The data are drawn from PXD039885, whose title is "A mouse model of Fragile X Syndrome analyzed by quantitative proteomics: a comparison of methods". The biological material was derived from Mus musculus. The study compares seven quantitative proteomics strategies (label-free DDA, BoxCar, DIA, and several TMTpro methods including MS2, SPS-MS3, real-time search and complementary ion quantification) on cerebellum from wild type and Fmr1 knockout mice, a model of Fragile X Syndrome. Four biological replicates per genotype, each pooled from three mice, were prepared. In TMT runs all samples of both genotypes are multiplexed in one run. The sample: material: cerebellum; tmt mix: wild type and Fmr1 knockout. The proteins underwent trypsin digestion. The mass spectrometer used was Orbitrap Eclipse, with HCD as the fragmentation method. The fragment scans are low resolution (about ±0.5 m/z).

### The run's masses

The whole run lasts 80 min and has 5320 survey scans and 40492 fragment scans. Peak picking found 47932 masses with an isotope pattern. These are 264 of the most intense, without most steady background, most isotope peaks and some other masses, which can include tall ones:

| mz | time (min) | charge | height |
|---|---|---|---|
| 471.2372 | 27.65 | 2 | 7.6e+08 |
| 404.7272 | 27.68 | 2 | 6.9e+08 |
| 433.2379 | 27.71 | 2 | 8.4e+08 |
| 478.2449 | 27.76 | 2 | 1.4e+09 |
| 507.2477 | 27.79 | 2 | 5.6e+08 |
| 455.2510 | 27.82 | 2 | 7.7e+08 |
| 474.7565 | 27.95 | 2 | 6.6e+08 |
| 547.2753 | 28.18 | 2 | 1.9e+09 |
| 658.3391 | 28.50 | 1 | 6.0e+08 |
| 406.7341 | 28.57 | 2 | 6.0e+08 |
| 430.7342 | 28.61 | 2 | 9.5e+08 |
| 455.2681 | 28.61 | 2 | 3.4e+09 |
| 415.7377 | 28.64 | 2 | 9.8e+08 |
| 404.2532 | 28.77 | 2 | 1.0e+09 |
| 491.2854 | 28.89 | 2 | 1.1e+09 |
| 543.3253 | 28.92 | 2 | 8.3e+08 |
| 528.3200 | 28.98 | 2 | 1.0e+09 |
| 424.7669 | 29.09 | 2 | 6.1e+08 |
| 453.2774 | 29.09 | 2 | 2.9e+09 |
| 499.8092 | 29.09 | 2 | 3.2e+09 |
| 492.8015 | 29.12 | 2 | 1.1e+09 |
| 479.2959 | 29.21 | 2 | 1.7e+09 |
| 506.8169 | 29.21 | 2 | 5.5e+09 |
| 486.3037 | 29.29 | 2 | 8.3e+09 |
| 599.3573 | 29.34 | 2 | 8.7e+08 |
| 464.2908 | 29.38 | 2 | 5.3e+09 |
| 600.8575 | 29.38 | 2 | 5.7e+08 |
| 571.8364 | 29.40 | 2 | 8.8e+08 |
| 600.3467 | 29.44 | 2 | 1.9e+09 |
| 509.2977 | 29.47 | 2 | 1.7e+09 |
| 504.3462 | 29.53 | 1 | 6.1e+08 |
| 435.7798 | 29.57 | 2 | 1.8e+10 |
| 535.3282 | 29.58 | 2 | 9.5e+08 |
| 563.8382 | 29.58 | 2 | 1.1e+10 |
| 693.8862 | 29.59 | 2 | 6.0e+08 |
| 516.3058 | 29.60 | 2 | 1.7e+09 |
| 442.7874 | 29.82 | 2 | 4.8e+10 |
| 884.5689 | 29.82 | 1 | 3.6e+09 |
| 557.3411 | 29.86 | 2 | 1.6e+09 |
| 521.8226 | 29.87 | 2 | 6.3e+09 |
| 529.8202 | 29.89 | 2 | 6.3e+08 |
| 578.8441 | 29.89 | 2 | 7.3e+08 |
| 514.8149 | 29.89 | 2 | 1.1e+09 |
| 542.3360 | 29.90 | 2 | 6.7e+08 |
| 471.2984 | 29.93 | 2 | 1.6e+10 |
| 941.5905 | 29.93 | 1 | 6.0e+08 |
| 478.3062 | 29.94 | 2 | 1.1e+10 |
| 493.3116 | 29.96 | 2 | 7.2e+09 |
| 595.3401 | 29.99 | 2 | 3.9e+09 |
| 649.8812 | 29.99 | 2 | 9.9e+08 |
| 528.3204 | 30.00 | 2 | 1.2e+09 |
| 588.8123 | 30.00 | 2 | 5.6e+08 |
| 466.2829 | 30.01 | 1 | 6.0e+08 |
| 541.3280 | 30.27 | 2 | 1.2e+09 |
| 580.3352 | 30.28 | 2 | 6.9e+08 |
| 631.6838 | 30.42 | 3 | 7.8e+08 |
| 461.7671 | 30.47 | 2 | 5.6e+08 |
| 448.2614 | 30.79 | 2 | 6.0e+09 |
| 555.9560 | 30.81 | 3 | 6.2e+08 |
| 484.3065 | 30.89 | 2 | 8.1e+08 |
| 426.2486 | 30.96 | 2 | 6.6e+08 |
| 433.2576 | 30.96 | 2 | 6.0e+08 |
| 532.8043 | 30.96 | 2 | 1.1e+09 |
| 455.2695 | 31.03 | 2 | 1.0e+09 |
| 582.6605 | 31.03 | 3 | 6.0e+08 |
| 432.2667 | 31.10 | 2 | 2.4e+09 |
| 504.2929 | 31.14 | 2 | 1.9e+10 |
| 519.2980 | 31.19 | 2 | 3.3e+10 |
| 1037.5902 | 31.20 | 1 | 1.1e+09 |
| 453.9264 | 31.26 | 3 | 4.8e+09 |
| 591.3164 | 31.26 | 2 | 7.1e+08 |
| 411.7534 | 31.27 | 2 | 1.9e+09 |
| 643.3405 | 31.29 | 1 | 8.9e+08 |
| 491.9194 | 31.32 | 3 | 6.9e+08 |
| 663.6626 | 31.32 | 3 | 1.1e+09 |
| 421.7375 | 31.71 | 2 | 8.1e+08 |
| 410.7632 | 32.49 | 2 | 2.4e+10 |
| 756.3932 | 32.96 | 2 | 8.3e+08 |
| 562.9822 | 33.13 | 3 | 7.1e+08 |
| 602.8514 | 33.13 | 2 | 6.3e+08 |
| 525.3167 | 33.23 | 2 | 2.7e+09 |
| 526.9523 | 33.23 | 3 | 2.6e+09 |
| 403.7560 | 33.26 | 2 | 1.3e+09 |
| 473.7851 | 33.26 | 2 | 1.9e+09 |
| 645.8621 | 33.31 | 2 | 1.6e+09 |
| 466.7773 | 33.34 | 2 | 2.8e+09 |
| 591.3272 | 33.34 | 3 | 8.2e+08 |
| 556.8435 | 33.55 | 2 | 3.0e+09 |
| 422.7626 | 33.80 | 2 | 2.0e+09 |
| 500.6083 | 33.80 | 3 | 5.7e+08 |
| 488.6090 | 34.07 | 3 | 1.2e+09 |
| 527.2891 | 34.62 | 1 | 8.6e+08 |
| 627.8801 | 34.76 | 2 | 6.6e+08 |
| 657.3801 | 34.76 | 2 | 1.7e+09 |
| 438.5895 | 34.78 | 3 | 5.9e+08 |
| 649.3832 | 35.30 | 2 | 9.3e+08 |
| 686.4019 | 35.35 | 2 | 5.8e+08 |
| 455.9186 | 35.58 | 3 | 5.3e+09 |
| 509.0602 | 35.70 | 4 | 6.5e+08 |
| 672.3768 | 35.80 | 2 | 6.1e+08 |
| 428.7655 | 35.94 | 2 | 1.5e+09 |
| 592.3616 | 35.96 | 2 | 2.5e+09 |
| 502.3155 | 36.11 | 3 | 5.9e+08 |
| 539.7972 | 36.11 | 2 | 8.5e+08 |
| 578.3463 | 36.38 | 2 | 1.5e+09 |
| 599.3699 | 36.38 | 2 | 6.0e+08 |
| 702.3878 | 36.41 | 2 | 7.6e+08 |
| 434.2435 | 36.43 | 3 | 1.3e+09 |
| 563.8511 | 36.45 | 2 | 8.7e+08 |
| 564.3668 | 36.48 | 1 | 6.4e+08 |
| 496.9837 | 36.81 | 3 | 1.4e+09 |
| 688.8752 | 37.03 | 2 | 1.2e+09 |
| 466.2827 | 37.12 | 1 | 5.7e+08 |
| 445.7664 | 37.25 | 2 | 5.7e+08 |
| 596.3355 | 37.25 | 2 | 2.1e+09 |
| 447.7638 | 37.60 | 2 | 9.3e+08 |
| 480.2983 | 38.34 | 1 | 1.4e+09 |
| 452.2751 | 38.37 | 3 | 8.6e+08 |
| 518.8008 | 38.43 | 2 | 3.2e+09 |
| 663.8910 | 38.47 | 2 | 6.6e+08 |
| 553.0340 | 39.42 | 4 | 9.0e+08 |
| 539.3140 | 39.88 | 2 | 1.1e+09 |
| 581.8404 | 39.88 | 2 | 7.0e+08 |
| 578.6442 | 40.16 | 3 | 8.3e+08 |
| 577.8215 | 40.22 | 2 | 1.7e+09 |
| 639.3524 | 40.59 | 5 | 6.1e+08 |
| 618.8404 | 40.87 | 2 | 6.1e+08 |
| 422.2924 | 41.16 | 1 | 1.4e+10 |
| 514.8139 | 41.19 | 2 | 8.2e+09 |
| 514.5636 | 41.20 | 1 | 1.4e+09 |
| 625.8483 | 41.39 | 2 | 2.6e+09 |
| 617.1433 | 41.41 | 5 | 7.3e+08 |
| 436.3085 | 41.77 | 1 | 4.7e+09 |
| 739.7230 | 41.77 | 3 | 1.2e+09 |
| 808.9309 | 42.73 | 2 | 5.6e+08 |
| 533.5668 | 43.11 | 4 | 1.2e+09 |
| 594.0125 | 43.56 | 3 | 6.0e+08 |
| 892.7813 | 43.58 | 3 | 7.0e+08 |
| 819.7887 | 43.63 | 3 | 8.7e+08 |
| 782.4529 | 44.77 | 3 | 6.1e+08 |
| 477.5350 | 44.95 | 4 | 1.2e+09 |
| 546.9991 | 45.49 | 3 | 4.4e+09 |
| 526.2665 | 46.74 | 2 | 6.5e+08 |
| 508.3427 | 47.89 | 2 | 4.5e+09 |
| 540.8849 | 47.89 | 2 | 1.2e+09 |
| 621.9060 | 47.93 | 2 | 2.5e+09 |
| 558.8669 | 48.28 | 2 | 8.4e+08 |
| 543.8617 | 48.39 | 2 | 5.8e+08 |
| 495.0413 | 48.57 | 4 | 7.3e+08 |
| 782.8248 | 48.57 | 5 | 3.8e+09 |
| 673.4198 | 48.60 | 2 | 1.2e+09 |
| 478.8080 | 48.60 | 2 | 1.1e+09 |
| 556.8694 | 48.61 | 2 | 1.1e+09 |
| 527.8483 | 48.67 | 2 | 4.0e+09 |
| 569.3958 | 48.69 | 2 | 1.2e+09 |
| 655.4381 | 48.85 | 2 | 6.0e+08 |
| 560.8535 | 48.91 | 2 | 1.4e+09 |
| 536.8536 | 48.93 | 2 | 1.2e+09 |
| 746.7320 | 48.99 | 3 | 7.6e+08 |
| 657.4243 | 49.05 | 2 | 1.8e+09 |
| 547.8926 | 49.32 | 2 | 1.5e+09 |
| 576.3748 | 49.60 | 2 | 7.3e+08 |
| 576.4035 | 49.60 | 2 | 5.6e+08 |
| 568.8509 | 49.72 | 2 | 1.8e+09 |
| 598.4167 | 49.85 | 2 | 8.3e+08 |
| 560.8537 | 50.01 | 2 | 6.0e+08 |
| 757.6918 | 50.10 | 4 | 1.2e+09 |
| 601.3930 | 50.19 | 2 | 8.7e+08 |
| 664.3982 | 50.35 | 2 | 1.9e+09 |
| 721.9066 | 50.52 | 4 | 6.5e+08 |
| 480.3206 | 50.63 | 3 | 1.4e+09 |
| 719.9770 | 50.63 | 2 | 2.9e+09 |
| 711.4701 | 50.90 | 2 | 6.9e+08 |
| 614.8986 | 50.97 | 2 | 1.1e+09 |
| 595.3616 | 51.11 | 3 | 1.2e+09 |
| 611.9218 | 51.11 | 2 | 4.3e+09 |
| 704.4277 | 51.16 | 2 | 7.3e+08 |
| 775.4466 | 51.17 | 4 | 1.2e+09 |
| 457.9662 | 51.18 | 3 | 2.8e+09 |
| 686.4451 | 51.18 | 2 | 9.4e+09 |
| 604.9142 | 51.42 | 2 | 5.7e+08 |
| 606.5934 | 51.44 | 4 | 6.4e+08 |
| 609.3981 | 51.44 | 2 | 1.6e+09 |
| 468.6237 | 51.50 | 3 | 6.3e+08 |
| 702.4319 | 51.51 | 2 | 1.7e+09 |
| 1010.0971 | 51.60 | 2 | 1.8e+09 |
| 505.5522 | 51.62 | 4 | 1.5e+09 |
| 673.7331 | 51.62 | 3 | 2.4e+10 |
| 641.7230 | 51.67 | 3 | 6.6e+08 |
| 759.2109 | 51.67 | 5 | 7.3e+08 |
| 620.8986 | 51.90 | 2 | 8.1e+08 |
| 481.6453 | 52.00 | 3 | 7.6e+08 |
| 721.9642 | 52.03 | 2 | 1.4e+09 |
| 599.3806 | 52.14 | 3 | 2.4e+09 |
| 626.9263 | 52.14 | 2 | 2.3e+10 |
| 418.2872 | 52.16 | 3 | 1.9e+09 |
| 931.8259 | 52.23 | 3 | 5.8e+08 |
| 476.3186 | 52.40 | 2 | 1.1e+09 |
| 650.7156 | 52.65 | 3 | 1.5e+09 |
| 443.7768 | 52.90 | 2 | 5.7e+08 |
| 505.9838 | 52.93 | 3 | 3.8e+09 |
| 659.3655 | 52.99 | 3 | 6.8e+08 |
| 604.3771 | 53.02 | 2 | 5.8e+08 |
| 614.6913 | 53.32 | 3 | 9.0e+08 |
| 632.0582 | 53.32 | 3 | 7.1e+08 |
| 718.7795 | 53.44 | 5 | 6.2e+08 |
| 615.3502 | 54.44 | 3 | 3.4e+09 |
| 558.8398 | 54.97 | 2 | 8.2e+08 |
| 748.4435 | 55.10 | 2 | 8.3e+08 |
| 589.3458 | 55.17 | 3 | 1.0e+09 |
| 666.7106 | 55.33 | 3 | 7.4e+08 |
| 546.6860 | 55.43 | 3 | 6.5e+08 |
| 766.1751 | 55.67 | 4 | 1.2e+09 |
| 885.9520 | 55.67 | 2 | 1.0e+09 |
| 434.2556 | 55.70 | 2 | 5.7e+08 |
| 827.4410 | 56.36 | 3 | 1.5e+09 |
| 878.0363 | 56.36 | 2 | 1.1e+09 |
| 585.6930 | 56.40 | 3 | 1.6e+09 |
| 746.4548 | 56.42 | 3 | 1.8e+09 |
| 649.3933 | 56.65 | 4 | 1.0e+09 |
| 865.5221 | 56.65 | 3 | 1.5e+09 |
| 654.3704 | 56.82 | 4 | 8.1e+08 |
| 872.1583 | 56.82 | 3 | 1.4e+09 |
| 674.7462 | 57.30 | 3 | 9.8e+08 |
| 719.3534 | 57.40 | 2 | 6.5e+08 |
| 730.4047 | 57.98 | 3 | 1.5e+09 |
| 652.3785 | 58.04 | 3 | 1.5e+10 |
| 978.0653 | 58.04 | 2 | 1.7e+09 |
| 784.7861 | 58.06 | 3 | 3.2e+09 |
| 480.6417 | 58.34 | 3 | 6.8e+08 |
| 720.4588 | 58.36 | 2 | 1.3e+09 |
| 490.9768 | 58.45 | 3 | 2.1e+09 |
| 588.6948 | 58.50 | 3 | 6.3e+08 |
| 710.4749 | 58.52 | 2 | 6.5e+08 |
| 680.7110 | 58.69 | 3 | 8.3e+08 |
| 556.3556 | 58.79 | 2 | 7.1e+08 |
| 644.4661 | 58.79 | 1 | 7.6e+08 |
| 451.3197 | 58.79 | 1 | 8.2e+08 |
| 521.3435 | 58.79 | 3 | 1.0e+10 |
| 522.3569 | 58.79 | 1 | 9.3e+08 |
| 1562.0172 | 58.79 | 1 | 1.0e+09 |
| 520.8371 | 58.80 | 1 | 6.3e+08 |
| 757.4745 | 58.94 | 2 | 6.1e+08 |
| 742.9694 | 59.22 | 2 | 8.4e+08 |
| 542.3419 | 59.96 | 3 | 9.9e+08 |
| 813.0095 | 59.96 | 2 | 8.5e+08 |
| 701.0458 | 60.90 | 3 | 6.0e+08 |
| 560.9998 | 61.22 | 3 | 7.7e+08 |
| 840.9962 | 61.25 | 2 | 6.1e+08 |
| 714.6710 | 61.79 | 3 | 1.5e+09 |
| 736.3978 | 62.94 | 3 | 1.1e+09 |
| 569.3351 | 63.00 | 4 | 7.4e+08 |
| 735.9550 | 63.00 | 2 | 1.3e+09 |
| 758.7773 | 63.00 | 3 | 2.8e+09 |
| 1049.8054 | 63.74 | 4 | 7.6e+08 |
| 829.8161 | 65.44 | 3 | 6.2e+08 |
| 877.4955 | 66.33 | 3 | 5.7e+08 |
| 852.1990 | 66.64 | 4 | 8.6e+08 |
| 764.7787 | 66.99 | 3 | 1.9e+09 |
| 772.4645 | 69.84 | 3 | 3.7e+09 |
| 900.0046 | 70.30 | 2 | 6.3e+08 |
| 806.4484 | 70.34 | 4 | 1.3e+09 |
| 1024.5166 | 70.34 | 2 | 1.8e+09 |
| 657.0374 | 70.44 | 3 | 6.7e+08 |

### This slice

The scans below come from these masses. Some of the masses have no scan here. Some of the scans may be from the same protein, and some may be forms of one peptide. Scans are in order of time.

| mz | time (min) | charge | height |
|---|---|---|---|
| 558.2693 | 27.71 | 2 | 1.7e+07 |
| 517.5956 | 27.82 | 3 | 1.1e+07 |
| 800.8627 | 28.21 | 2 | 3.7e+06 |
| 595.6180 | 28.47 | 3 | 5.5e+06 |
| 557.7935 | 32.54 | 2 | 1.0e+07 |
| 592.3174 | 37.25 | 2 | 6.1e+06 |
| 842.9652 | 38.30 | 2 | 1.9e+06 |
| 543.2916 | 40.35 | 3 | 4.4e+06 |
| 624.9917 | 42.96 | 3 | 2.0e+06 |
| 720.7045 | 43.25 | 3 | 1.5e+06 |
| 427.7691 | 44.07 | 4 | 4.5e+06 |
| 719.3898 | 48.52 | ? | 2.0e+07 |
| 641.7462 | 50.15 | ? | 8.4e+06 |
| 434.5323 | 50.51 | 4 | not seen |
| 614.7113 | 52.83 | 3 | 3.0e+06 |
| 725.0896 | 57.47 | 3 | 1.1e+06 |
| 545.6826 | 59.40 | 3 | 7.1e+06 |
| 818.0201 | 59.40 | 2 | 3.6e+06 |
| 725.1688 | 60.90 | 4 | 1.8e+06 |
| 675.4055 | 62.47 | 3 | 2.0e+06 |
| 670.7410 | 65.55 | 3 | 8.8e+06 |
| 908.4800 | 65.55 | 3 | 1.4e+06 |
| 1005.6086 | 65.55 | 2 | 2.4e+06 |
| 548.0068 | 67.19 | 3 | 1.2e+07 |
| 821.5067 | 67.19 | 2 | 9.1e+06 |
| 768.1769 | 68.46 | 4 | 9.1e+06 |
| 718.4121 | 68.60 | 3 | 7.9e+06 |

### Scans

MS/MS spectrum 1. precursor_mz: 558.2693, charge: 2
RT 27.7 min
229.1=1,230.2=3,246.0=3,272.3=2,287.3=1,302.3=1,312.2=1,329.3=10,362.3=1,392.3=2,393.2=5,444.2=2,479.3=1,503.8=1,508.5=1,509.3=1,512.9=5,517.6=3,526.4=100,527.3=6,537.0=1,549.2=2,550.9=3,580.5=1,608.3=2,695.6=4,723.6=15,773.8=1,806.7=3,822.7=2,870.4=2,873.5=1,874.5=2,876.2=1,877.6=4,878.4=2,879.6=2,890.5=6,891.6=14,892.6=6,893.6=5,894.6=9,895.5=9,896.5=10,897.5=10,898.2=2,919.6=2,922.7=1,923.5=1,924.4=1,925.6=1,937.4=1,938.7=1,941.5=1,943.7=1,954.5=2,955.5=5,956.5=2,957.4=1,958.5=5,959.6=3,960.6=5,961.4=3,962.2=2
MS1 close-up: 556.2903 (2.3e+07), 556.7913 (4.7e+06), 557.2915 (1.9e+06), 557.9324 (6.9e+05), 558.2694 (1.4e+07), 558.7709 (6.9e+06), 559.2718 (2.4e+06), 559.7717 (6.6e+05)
Assignment: [+304.2071]-SSEDM[+15.9949]AR
Confidence in the match: 90%
Source protein: Translation initiation factor eIF2B subunit beta (Eif2b2, Q99LD9)
Interpreted peaks:
- y(2), 246.0
- b(1), 392.3
- y(3), 393.2
- b(4), 723.6

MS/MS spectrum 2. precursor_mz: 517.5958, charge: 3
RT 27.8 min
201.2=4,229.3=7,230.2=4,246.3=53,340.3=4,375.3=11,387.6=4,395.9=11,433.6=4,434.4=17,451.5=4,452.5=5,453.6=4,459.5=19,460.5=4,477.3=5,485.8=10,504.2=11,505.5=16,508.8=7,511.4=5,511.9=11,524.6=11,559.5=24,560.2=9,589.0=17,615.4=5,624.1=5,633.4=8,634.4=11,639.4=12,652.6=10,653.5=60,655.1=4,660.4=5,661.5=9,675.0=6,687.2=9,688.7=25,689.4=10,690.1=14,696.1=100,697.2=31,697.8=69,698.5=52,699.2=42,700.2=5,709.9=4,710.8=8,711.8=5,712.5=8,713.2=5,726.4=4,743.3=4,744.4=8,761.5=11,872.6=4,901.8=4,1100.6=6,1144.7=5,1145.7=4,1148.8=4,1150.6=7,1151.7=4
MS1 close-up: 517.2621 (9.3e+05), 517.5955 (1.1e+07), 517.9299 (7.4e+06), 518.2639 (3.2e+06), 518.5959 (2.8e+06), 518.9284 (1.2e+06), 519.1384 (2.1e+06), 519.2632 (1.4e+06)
Assignment: [+304.2071]-EAERQEEEAR
Confidence in the match: 99%
Source protein: Capping protein-inhibiting regulator of actin dynamics (Cracd, Q5PR69)
Interpreted peaks:
- y(2)-NH3, 229.3
- y(2), 246.3
- y(3), 375.3
- b(4)^2, 395.9
- b(1), 434.4
- y(7)^2, 459.5
- y(4), 504.2
- b(2), 505.5
- parent-H2O^3, 511.9
- b(6)^2, 524.6
- y(9)^2, 559.5
- b(7)^2, 589.0
- y(5)-H2O, 615.4
- y(5), 633.4
- b(3), 634.4
- b(8)^2, 653.5
- y(6)-NH3, 744.4
- y(6), 761.5

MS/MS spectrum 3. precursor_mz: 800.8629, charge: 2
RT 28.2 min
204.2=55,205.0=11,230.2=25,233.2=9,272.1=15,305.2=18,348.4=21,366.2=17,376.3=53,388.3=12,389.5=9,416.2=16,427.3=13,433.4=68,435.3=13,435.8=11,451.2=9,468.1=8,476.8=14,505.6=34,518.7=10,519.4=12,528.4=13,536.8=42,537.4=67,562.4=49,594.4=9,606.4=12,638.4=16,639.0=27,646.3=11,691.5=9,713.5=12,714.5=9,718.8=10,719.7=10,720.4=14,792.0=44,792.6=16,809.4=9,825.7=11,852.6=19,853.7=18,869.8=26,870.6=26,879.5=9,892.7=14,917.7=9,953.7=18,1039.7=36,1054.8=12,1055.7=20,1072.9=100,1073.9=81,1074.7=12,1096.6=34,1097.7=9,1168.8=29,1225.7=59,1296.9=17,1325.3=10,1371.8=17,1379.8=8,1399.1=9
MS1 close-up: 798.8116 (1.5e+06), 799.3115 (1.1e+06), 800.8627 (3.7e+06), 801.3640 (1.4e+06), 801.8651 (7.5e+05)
Assignment: [+304.2071]-AEGC[+57.0215]STEEGSGGR
Confidence in the match: 99%
Source protein: Cleavage and polyadenylation specificity factor subunit 1 (Cpsf1, Q9EPU4)
Interpreted peaks:
- a(1), 348.4
- y(4) or b(1), 376.3
- y(5), 433.4
- b(2), 505.6
- y(6), 562.4
- y(7), 691.5
- parent-H2O^2, 792.0
- b(5), 809.4
- y(9), 879.5
- b(6)-H2O, 892.7
- y(10) or b(7), 1039.7
- y(11), 1096.6
- y(11)+i, 1097.7
- b(8), 1168.8
- y(12) or b(9), 1225.7

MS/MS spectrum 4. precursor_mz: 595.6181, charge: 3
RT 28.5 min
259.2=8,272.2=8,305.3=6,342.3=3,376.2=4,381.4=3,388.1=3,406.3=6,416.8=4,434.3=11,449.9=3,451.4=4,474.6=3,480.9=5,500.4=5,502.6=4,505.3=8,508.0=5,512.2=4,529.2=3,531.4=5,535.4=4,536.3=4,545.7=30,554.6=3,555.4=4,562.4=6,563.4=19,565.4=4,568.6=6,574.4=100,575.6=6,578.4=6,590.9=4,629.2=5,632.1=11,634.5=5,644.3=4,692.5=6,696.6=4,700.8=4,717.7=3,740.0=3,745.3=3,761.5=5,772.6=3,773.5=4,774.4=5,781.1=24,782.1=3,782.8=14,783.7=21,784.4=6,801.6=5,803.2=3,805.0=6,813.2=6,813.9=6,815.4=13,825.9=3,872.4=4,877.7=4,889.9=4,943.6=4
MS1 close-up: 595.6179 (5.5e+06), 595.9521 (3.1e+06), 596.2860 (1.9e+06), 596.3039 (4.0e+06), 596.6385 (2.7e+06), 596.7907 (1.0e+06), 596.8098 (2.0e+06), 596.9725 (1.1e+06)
Assignment: [+304.2071]-EM[+15.9949]DEAATAEERGR
Confidence in the match: 99%
Source protein: Eukaryotic translation initiation factor 4 gamma 1 (Eif4g1, Q6NZJ6)
Interpreted peaks:
- b(1), 434.3
- y(10)^2, 545.7
- b(2)-H2O, 563.4

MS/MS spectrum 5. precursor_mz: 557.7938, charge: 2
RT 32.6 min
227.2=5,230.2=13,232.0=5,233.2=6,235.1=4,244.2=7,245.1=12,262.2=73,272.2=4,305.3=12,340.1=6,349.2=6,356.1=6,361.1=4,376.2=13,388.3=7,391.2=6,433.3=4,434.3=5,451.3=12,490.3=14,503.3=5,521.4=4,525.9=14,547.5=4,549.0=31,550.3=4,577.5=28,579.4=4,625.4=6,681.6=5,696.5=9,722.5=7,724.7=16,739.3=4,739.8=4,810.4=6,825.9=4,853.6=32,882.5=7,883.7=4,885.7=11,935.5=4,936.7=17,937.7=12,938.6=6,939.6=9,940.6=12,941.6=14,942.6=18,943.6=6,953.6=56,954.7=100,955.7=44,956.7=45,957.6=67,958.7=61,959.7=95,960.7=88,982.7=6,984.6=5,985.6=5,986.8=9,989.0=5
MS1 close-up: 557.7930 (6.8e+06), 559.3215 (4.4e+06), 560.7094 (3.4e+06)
Assignment: [+304.2071]-ANSFESR
Confidence in the match: 98%
Source protein: Rapamycin-insensitive companion of mTOR (Rictor, Q6QI06)
Interpreted peaks:
- y(2)-H2O, 244.2
- y(2)-NH3, 245.1
- y(2), 262.2
- b(1), 376.2
- y(3), 391.2
- b(2), 490.3
- y(4)-NH3, 521.4
- parent-H2O^2, 549.0
- b(3), 577.5
- y(5), 625.4
- a(4), 696.5
- y(6)-NH3, 722.5
- b(4), 724.7
- y(6), 739.3
- b(5), 853.6
- b(6), 940.6

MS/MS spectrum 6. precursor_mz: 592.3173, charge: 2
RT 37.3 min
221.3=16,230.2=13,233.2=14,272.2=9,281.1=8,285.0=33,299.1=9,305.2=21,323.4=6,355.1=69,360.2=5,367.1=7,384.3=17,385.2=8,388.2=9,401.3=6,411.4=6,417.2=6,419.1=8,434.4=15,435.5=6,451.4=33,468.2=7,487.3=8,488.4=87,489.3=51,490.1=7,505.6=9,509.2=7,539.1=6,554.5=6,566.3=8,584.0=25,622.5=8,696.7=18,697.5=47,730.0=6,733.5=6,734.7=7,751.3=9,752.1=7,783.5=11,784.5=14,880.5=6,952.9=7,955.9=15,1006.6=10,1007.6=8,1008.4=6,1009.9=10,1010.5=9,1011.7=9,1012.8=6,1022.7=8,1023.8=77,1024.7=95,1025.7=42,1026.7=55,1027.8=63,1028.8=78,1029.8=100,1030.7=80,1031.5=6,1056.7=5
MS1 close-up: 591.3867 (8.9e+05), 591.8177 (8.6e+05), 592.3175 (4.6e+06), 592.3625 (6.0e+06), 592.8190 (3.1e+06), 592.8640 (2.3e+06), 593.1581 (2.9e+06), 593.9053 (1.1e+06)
Assignment: [+304.2071]-EAIDEFR
Confidence in the match: 75%
Alternatives: [+304.2071]-YLDSPER (5%)
Source protein: Probable phospholipid-transporting ATPase IIB (Atp9b, P98195), if the peptide is right
Interpreted peaks (best match):
- y(2)-NH3, 305.2
- b(1), 434.4
- b(1)+i, 435.5
- y(3), 451.4
- b(2)-H2O, 487.3
- y(4), 566.3
- b(4), 733.5

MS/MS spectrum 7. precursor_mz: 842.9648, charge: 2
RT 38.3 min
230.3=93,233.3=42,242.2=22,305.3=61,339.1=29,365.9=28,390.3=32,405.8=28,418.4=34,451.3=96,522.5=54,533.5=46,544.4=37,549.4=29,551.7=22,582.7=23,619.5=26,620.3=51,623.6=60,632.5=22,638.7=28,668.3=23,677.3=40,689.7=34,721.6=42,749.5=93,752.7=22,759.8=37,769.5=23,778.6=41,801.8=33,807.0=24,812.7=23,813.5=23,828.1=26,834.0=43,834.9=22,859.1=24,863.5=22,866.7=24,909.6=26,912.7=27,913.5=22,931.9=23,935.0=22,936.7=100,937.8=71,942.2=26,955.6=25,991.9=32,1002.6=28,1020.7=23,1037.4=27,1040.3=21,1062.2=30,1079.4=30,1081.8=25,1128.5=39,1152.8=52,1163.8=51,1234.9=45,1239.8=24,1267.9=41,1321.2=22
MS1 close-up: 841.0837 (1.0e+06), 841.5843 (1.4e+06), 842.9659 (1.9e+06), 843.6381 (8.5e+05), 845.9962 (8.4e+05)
Assignment: [+304.2071]-LDSEPSETAK[+304.2071]
Confidence in the match: 99%
Source protein: Capping protein-inhibiting regulator of actin dynamics (Cracd, Q5PR69)
Interpreted peaks:
- a(1), 390.3
- b(1), 418.4
- y(1), 451.3
- y(2), 522.5
- b(2), 533.5
- y(3), 623.6
- b(4), 749.5
- y(4), 752.7
- parent-H2O^2, 834.0
- y(6), 936.7
- y(6)+i, 937.8
- y(8), 1152.8
- b(8), 1163.8
- y(9), 1267.9

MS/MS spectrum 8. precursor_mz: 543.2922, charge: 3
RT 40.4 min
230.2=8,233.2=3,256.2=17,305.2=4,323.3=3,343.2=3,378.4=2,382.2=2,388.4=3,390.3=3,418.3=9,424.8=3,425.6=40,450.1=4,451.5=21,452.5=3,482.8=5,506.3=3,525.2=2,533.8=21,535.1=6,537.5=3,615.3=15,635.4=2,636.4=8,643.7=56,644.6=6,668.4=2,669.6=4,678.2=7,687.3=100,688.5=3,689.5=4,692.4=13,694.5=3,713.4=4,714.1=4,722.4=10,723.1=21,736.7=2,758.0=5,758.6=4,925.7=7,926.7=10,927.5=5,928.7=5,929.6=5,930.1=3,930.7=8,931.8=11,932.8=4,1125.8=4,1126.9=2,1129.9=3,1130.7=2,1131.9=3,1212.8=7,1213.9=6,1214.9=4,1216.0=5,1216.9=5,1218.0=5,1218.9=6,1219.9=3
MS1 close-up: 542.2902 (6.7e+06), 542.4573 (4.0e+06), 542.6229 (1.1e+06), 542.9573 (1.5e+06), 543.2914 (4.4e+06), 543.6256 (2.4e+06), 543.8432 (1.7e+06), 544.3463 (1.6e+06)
Assignment: [+42.0106]-AAASGYTDLREK[+304.2071]
Confidence in the match: 99%
Source protein: RNA demethylase ALKBH5 (Alkbh5, Q3TSG4)
Interpreted peaks:
- b(3), 256.2
- b(4), 343.2
- b(8)^2, 390.3
- y(4)^2, 425.6
- y(1), 451.5
- y(1)+i, 452.5
- y(6)^2, 533.8
- y(7)^2, 615.3
- y(8)^2, 643.7
- y(9)^2, 687.3
- y(10)^2, 722.4
- y(11)^2, 758.0

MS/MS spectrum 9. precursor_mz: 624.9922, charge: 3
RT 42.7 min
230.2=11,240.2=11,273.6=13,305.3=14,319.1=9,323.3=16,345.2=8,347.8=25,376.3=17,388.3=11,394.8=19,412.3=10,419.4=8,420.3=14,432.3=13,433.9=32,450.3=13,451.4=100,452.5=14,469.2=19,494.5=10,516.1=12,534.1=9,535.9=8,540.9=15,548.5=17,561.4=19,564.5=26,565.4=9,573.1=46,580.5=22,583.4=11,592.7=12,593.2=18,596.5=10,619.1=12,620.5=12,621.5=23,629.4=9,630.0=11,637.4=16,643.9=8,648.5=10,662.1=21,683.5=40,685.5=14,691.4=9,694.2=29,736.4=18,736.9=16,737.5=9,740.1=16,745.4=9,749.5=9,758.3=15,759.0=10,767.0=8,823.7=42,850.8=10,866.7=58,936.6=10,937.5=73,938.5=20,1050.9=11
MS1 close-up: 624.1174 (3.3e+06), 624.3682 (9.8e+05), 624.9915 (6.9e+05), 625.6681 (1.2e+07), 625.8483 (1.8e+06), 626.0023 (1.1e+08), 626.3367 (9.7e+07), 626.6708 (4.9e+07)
Assignment: [+304.2071]-DC[+57.0215]GGGDALSN[+0.9840]GIK[+304.2071]
Confidence in the match: 99%
Source protein: Oxysterol-binding protein-related protein 1 (Osbpl1a, Q91XL9)
Interpreted peaks:
- b(1), 420.3
- b(6)^2, 433.9
- y(1), 451.4
- y(1)+i, 452.5
- y(6)^2 or b(7)^2, 469.2
- y(2), 564.5
- y(2)+i, 565.4
- b(2), 580.5
- y(3), 621.5
- b(3), 637.4
- y(4), 736.4
- y(5), 823.7
- b(6), 866.7
- y(6), 936.6
- b(7), 937.5
- b(7)+i, 938.5

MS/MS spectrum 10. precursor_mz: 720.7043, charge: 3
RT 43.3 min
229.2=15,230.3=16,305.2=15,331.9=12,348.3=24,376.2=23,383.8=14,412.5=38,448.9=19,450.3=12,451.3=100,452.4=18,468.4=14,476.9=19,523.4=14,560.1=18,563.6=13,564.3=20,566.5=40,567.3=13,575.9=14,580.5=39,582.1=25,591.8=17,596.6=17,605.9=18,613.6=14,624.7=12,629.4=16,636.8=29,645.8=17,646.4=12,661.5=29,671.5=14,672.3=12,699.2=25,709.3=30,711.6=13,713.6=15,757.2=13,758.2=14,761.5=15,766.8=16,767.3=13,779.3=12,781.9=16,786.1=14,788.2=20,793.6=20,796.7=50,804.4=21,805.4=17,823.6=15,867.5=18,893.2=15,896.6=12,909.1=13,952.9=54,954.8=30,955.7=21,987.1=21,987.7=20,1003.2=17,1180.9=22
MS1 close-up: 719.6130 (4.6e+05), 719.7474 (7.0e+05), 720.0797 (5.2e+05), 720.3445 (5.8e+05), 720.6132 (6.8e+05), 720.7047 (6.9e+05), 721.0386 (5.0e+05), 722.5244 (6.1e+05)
Assignment: [+304.2071]-AM[+15.9949]ENGEIDLASEEK[+304.2071]
Confidence in the match: 99%
Source protein: Oxysterol-binding protein-related protein 1 (Osbpl1a, Q91XL9)
Interpreted peaks:
- a(1), 348.3
- b(1), 376.2
- b(5)^2, 412.5
- y(1), 451.3
- y(1)+i, 452.4
- b(2), 523.4
- y(2), 580.5
- b(8)-H2O^2, 582.1
- y(3), 709.3
- y(4), 796.7
- b(5), 823.6
- y(5), 867.5
- y(13)^2, 893.2

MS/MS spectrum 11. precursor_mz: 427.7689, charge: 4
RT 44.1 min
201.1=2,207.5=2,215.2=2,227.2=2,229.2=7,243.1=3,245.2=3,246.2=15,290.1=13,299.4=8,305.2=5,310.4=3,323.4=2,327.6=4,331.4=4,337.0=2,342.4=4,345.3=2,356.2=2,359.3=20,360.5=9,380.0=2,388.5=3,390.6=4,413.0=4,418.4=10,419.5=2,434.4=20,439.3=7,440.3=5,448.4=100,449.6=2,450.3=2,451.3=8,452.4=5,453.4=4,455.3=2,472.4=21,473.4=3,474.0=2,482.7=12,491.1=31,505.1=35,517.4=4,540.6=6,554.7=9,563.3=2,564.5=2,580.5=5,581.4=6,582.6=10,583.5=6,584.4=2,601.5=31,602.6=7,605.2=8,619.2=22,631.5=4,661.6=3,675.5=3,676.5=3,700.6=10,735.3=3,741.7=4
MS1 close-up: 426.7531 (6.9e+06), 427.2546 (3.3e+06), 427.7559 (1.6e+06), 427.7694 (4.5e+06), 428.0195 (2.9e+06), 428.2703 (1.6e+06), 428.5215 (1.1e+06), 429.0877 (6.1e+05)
Assignment: [+304.2071]-LSRPHLVELLAR
Confidence in the match: 99%
Source protein: Capping protein-inhibiting regulator of actin dynamics (Cracd, Q5PR69)
Interpreted peaks:
- y(2), 246.2
- y(3), 359.3
- b(1), 418.4
- b(1)+i, 419.5
- b(5)^2, 448.4
- y(4), 472.4
- y(4)+i, 473.4
- b(6)^2, 505.1
- b(7)^2, 554.7
- y(5), 601.5
- b(8)^2, 619.2
- b(3), 661.6
- b(9)^2, 675.5
- y(6), 700.6

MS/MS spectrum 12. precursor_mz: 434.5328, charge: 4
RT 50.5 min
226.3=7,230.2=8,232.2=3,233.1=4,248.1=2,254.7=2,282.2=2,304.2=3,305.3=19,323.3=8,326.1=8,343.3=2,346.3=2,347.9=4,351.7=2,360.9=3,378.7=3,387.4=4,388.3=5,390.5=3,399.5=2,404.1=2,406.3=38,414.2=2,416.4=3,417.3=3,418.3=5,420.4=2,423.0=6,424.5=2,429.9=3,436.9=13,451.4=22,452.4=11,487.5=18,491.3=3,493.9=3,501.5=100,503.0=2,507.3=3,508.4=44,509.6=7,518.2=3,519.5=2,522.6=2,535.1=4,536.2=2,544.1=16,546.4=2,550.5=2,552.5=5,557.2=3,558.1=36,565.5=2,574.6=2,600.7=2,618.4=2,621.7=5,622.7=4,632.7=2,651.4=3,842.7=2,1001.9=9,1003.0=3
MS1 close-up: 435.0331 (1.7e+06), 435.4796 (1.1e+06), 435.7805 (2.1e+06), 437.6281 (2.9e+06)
Assignment: [+304.2071]-LRQAVELLGK[+304.2071]
Confidence in the match: 99%
Source protein: Gamma-soluble NSF attachment protein (Napg, Q9CWZ7)
Interpreted peaks:
- b(1), 418.3
- b(5)^2, 436.9
- y(1), 451.4
- b(6)^2, 501.5
- y(2), 508.4
- y(2)+i, 509.6
- a(2), 546.4
- b(7)^2, 558.1
- b(2), 574.6

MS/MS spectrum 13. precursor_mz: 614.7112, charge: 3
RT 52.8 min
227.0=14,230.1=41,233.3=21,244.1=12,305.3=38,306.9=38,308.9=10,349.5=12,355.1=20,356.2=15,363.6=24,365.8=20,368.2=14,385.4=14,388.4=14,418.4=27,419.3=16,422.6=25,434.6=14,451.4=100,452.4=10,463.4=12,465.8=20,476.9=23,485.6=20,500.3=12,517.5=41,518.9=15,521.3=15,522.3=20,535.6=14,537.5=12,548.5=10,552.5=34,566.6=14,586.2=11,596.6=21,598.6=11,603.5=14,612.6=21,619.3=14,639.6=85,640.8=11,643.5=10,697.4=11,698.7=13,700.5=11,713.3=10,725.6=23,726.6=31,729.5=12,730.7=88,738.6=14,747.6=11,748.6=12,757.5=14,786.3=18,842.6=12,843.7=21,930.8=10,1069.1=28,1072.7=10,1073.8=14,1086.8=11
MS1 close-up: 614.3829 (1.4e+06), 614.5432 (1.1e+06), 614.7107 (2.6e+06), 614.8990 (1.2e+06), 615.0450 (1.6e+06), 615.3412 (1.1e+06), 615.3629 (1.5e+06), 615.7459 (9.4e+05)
Assignment: [+304.2071]-LVVNLSSSVSTK[+304.2071]
Confidence in the match: 99%
Source protein: Rapamycin-insensitive companion of mTOR (Rictor, Q6QI06)
Interpreted peaks:
- b(1), 418.4
- y(1), 451.4
- y(1)+i, 452.4
- b(2), 517.5
- y(2), 552.5
- b(3)-H2O, 598.6
- y(3), 639.6
- y(11)^2, 713.3
- b(4), 730.7
- y(4), 738.6
- b(5), 843.7
- b(6), 930.8
- b(8)-H2O, 1086.8

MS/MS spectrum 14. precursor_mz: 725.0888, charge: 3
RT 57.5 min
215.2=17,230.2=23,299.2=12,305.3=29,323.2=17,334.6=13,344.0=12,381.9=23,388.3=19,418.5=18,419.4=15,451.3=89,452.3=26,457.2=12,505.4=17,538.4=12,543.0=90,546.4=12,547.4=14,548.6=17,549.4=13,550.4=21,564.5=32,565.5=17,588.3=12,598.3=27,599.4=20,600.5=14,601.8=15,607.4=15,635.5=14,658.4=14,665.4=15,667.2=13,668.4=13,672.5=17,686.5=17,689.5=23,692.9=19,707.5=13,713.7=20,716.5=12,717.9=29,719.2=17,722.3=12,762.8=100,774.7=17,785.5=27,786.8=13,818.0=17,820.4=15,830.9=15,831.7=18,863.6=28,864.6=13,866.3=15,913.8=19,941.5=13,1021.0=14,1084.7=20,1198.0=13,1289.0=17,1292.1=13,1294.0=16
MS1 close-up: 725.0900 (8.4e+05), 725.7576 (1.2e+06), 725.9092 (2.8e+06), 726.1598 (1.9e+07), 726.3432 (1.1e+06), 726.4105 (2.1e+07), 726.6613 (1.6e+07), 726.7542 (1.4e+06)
Assignment: [+304.2071]-M[+15.9949]FSVQNGLLTPTLK[+304.2071]
Confidence in the match: 99%
Source protein: Long-chain-fatty-acid--CoA ligase 6 (Acsl6, Q91WC3)
Interpreted peaks:
- y(4)^2, 381.9
- y(1), 451.3
- b(7)^2, 543.0
- y(2)-H2O, 546.4
- y(2), 564.5
- a(3), 658.4
- parent-H2O^3, 719.2
- y(4), 762.8
- b(4), 785.5
- y(5), 863.6
- y(5)+i, 864.6
- b(7), 1084.7

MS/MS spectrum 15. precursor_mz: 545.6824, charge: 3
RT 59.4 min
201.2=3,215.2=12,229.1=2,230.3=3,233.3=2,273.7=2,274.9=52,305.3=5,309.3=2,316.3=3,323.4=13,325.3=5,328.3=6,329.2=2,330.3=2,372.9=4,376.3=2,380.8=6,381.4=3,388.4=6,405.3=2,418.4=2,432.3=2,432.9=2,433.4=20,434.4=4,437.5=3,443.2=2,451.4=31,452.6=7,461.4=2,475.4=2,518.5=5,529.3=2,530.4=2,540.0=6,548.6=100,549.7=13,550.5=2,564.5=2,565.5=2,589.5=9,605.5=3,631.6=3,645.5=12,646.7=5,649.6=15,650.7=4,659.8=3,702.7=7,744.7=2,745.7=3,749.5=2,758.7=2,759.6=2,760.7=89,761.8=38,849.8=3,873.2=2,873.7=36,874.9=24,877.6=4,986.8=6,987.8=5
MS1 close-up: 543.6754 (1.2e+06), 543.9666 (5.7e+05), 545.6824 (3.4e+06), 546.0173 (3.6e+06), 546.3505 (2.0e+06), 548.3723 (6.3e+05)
Assignment: [+304.2071]-QLVDLLTPK[+304.2071]
Confidence in the match: 99%
Source protein: IQ calmodulin-binding motif-containing protein 1 (Iqcb1, Q8BP00)
Interpreted peaks:
- y(2)^2, 274.9
- b(3)^2, 323.4
- b(1), 433.4
- b(1)+i, 434.4
- b(5)^2, 437.5
- y(1), 451.4
- y(1)+i, 452.6
- a(2), 518.5
- y(2), 548.6
- y(2)+i, 549.7
- y(3)-H2O, 631.6
- b(3), 645.5
- b(3)+i, 646.7
- y(3), 649.6
- y(3)+i, 650.7
- y(4)-H2O, 744.7
- y(4)-NH3, 745.7
- b(4), 760.7
- b(4)+i, 761.8
- b(5), 873.7
- b(5)+i, 874.9
- b(6), 986.8

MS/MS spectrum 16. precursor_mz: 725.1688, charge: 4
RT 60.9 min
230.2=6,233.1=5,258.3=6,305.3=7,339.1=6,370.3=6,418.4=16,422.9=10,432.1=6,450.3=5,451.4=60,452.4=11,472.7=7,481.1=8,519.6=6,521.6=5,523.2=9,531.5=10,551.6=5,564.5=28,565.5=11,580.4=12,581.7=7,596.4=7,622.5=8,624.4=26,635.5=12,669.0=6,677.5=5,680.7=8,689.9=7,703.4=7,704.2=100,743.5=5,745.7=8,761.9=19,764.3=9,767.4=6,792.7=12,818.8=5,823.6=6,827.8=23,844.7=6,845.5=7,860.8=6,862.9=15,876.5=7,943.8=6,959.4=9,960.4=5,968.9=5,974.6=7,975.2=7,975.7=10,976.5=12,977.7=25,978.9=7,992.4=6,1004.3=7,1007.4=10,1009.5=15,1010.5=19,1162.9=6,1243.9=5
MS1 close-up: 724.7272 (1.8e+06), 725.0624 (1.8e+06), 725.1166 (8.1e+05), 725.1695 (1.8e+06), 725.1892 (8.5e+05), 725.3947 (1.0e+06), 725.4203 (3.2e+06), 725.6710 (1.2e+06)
Assignment: [+304.2071]-LLTETVNSVIAHAPPSAQEALK[+304.2071]
Confidence in the match: 99%
Source protein: Dystrophin (Dmd, P11531)
Interpreted peaks:
- b(1), 418.4
- y(1), 451.4
- y(1)+i, 452.4
- b(2), 531.5
- y(2), 564.5
- y(2)+i, 565.5
- y(3), 635.5
- b(4)-H2O, 743.5
- b(13)^2, 827.8
- b(5)-H2O, 844.7
- b(6)-H2O, 943.8

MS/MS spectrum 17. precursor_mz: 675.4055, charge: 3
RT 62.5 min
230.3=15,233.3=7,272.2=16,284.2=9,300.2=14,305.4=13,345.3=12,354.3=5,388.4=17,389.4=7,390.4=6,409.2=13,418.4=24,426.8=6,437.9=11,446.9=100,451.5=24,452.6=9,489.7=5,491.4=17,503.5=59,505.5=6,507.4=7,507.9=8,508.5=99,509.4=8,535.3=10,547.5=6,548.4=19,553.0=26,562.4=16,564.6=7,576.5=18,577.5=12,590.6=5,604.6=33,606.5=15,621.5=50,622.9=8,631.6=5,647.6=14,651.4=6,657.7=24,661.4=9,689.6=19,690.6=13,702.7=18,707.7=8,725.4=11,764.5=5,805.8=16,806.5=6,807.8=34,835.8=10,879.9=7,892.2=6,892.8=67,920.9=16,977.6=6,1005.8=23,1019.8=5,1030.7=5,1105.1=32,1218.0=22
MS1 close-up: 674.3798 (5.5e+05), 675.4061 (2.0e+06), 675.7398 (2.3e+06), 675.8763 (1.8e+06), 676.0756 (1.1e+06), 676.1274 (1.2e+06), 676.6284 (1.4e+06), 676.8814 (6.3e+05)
Assignment: [+304.2071]-TEATQGLVLWIGK[+304.2071]
Confidence in the match: 99%
Source protein: Agrin (Agrn, A2ASQ1)
Interpreted peaks:
- b(6)^2, 446.9
- y(1), 451.5
- y(1)+i, 452.6
- b(7)^2, 503.5
- y(2), 508.5
- y(2)+i, 509.4
- b(8)^2, 553.0
- y(3)-NH3, 604.6
- b(3), 606.5
- y(3), 621.5
- b(4)-H2O, 689.6
- b(10)^2, 702.7
- b(4), 707.7
- y(4), 807.8
- b(5), 835.8
- b(6), 892.8
- y(5), 920.9
- b(7), 1005.8
- y(6), 1019.8
- b(8), 1105.1
- b(9), 1218.0

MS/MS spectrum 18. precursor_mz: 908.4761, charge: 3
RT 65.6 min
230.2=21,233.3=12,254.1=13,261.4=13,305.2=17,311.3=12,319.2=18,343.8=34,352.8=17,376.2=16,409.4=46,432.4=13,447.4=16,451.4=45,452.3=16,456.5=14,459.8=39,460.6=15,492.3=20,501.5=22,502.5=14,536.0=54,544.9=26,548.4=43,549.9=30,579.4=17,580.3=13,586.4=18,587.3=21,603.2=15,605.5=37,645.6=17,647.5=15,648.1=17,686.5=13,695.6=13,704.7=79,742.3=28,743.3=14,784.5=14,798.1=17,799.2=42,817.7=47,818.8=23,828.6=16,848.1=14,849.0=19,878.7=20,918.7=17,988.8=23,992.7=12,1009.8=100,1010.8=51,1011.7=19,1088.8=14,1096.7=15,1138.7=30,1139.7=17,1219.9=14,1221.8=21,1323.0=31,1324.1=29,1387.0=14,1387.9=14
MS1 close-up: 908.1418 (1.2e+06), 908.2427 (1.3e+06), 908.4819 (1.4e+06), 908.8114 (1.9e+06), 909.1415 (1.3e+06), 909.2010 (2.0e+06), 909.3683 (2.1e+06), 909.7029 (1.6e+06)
Assignment: [+304.2071]-AAASVLTTSMVTM[+15.9949]EPGYLFLGSR with an M+1 precursor
Confidence in the match: 70%
Alternatives: [+304.2071]-AAASVLTTSM[+15.9949]VTMEPGYLFLGSR with an M+1 precursor (25%)
Source protein: Cleavage and polyadenylation specificity factor subunit 1 (Cpsf1, Q9EPU4)
Interpreted peaks (best match):
- y(3), 319.2
- b(1), 376.2
- b(6)^2, 409.4
- y(4), 432.4
- b(2), 447.4
- y(5), 579.4
- b(4), 605.5
- b(5)-H2O, 686.5
- b(5), 704.7
- b(6), 817.7
- b(6)+i, 818.8
- b(7), 918.7
- y(9)-NH3, 992.7
- y(9), 1009.8
- y(9)+i, 1010.8
- b(9)-H2O, 1088.8
- y(10), 1138.7
- y(10)+i, 1139.7

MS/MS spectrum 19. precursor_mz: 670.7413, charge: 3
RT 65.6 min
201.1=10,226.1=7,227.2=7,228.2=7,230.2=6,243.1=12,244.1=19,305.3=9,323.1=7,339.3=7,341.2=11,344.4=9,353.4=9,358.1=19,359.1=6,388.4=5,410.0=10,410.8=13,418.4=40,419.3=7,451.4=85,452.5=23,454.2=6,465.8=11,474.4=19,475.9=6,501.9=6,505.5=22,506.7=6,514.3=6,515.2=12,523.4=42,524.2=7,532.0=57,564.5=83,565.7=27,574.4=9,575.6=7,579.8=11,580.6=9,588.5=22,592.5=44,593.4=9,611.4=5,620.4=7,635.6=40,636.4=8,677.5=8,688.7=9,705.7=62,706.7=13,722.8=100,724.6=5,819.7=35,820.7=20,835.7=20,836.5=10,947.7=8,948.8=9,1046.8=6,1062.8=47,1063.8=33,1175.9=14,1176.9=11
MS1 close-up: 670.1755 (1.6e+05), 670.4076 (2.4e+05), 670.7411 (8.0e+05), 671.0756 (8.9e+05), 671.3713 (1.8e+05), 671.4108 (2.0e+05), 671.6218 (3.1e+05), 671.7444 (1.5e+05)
Assignment: [+304.2071]-LSSLNQDLLSALK[+304.2071]
Confidence in the match: 99%
Source protein: Dystrophin (Dmd, P11531)
Interpreted peaks:
- b(1), 418.4
- b(1)+i, 419.3
- y(1), 451.4
- y(1)+i, 452.5
- b(6)^2, 474.4
- b(2), 505.5
- b(2)+i, 506.7
- b(7)^2, 532.0
- y(2), 564.5
- y(2)+i, 565.7
- b(3)-H2O, 574.4
- b(8)^2, 588.5
- b(3), 592.5
- b(3)+i, 593.4
- y(3), 635.6
- y(3)+i, 636.4
- b(10)^2, 688.7
- b(4), 705.7
- b(4)+i, 706.7
- b(5), 819.7
- b(5)+i, 820.7
- y(5), 835.7
- y(5)+i, 836.5
- b(6), 947.7
- y(6), 948.8
- y(7)-NH3, 1046.8
- b(7), 1062.8
- b(8), 1175.9
- b(8)+i, 1176.9

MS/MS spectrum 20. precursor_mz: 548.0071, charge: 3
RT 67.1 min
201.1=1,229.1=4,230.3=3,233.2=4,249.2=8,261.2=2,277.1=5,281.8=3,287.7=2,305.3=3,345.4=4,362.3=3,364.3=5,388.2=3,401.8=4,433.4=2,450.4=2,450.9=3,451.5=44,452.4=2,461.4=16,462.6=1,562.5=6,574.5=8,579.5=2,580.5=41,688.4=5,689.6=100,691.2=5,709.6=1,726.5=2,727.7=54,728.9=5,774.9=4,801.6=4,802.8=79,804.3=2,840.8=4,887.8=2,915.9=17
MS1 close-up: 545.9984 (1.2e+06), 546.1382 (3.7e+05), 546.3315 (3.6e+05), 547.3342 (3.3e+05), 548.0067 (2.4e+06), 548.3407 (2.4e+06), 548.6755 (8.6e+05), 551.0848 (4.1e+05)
Assignment: [+304.2071]-GVIDLIFEK[+304.2071]
Confidence in the match: 99%
Source protein: Eukaryotic translation initiation factor 4 gamma 1 (Eif4g1, Q6NZJ6)
Interpreted peaks:
- b(4)^2, 345.4
- b(1), 362.3
- y(1), 451.5
- y(1)+i, 452.4
- b(2), 461.4
- y(2)-H2O, 562.5
- b(3), 574.5
- y(2), 580.5
- b(4), 689.6
- y(3), 727.7
- b(5), 802.8
- y(4), 840.8
- b(6), 915.9

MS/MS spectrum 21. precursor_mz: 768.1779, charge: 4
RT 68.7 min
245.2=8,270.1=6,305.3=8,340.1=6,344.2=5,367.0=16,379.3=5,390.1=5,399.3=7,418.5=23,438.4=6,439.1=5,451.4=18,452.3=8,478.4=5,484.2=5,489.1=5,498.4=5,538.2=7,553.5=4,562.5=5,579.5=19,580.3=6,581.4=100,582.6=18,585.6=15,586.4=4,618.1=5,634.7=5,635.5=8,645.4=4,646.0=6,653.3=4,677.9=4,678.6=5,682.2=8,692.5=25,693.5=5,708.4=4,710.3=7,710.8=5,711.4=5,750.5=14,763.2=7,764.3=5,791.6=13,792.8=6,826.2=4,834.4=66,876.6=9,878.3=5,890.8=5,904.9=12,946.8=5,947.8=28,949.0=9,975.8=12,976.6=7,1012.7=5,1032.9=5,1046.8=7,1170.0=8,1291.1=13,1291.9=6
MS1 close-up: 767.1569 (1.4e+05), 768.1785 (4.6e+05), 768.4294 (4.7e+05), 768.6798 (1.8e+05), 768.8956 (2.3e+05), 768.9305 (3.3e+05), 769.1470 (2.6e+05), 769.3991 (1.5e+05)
Assignment: [+304.2071]-LYPPGDVDEIPDWVHQLVIQK[+304.2071]
Confidence in the match: 99%
Source protein: RNA demethylase ALKBH5 (Alkbh5, Q3TSG4)
Interpreted peaks:
- b(1), 418.5
- y(1), 451.4
- a(2), 553.5
- y(2)-NH3, 562.5
- y(2), 579.5
- b(2), 581.4
- b(2)+i, 582.6
- y(7)^2, 585.6
- b(3), 678.6
- y(3), 692.5
- y(3)+i, 693.5
- y(4), 791.6
- y(4)+i, 792.8
- y(11)^2, 834.4
- y(12)^2, 890.8
- y(5), 904.9
- b(6), 947.8
- b(6)+i, 949.0
- y(14)^2, 1012.7
- y(6), 1032.9
- b(7), 1046.8
- y(7), 1170.0

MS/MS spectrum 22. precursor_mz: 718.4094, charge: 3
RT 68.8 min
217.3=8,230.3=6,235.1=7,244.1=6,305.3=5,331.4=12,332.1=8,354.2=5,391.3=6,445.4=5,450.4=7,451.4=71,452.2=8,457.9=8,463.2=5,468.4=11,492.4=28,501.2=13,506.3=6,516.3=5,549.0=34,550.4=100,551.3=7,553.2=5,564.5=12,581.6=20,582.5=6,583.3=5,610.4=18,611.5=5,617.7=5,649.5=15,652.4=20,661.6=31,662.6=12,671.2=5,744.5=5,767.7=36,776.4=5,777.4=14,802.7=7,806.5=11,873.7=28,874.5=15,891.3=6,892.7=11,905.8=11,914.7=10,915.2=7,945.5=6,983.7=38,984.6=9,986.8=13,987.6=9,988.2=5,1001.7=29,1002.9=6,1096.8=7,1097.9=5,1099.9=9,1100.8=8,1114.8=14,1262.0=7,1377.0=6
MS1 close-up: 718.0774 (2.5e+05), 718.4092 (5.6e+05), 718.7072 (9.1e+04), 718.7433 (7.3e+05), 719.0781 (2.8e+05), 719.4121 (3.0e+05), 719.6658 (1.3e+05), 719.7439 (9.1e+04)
Assignment: [+304.2071]-YIADFSLFDQVVK[+304.2071]
Confidence in the match: 99%
Source protein: ATP-sensitive inward rectifier potassium channel 10 (Kcnj10, Q9JM63)
Interpreted peaks:
- y(1), 451.4
- y(1)+i, 452.2
- b(1), 468.4
- b(6)-H2O^2, 492.4
- b(6)^2, 501.2
- b(7)-H2O^2, 549.0
- y(2), 550.4
- y(2)+i, 551.3
- b(2), 581.6
- b(2)+i, 582.5
- y(3), 649.5
- b(3), 652.4
- b(4), 767.7
- b(11)^2, 802.7
- y(5), 892.7
- b(5), 914.7
- b(6)-H2O, 983.7
- b(6)-H2O+i, 984.6
- b(6), 1001.7
- b(7)-H2O, 1096.8
- b(7)-H2O+i, 1097.9
- b(7), 1114.8
- b(8), 1262.0

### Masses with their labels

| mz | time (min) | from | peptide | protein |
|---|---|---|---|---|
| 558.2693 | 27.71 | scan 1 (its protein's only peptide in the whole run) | [+304.2071]-SSEDM[+15.9949]AR | Eif2b2 (rests on one peptide) |
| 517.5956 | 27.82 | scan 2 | [+304.2071]-EAERQEEEAR | Cracd |
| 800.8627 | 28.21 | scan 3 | [+304.2071]-AEGC[+57.0215]STEEGSGGR | Cpsf1 |
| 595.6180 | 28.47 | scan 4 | [+304.2071]-EM[+15.9949]DEAATAEERGR | Eif4g1 |
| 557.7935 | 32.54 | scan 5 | [+304.2071]-ANSFESR | Rictor |
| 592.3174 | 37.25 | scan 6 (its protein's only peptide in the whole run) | [+304.2071]-EAIDEFR (uncertain) | Atp9b, if the peptide is right (rests on one peptide) |
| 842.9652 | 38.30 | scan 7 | [+304.2071]-LDSEPSETAK[+304.2071] | Cracd |
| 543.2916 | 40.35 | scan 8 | [+42.0106]-AAASGYTDLREK[+304.2071] | Alkbh5 |
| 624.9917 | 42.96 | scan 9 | [+304.2071]-DC[+57.0215]GGGDALSN[+0.9840]GIK[+304.2071] | Osbpl1a |
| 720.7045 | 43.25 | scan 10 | [+304.2071]-AM[+15.9949]ENGEIDLASEEK[+304.2071] | Osbpl1a |
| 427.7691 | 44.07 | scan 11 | [+304.2071]-LSRPHLVELLAR | Cracd |
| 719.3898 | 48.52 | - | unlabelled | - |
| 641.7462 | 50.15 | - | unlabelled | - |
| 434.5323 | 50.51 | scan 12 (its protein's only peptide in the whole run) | [+304.2071]-LRQAVELLGK[+304.2071] | Napg (rests on one peptide) |
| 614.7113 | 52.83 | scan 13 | [+304.2071]-LVVNLSSSVSTK[+304.2071] | Rictor |
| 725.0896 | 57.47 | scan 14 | [+304.2071]-M[+15.9949]FSVQNGLLTPTLK[+304.2071] | Acsl6 |
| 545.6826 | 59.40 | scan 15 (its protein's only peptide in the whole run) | [+304.2071]-QLVDLLTPK[+304.2071] | Iqcb1 (rests on one peptide) |
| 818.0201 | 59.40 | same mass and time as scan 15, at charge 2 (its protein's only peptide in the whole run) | [+304.2071]-QLVDLLTPK[+304.2071] | Iqcb1 (rests on one peptide) |
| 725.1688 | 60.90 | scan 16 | [+304.2071]-LLTETVNSVIAHAPPSAQEALK[+304.2071] | Dmd |
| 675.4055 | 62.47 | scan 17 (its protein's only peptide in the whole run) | [+304.2071]-TEATQGLVLWIGK[+304.2071] | Agrn (rests on one peptide) |
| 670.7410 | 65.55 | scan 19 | [+304.2071]-LSSLNQDLLSALK[+304.2071] | Dmd |
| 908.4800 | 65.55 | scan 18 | [+304.2071]-AAASVLTTSMVTM[+15.9949]EPGYLFLGSR with an M+1 precursor (site uncertain) | Cpsf1 |
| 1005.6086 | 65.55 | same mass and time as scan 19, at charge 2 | [+304.2071]-LSSLNQDLLSALK[+304.2071] | Dmd |
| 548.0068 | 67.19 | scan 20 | [+304.2071]-GVIDLIFEK[+304.2071] | Eif4g1 |
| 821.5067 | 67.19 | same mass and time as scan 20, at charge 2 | [+304.2071]-GVIDLIFEK[+304.2071] | Eif4g1 |
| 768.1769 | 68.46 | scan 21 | [+304.2071]-LYPPGDVDEIPDWVHQLVIQK[+304.2071] | Alkbh5 |
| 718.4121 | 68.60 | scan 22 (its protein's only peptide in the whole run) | [+304.2071]-YIADFSLFDQVVK[+304.2071] | Kcnj10 (rests on one peptide) |

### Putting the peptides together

- Scans 2, 7 and 11: 3 peptides of Capping protein-inhibiting regulator of actin dynamics (Cracd, Q5PR69). These scans cover residues 365-374, 1042-1053 and 1058-1067 of its 1291 residues.
- Scans 3 and 18: 2 peptides of Cleavage and polyadenylation specificity factor subunit 1 (Cpsf1, Q9EPU4). These scans cover residues 365-387 and 911-923 of its 1441 residues.
- Scans 4 and 20: 2 peptides of Eukaryotic translation initiation factor 4 gamma 1 (Eif4g1, Q6NZJ6). These scans cover residues 800-808 and 871-883 of its 1600 residues.
- Scans 5 and 13: 2 peptides of Rapamycin-insensitive companion of mTOR (Rictor, Q6QI06). These scans cover residues 1367-1373 and 1619-1630 of its 1708 residues.
- Scans 8 and 21: 2 peptides of RNA demethylase ALKBH5 (Alkbh5, Q3TSG4). These scans cover residues 2-13 and 156-176 of its 395 residues.
- Scans 9 and 10: 2 peptides of Oxysterol-binding protein-related protein 1 (Osbpl1a, Q91XL9). These scans cover residues 519-531 and 880-893 of its 950 residues.
- Scans 16 and 19: 2 peptides of Dystrophin (Dmd, P11531). These scans cover residues 622-634 and 1218-1239 of its 3678 residues.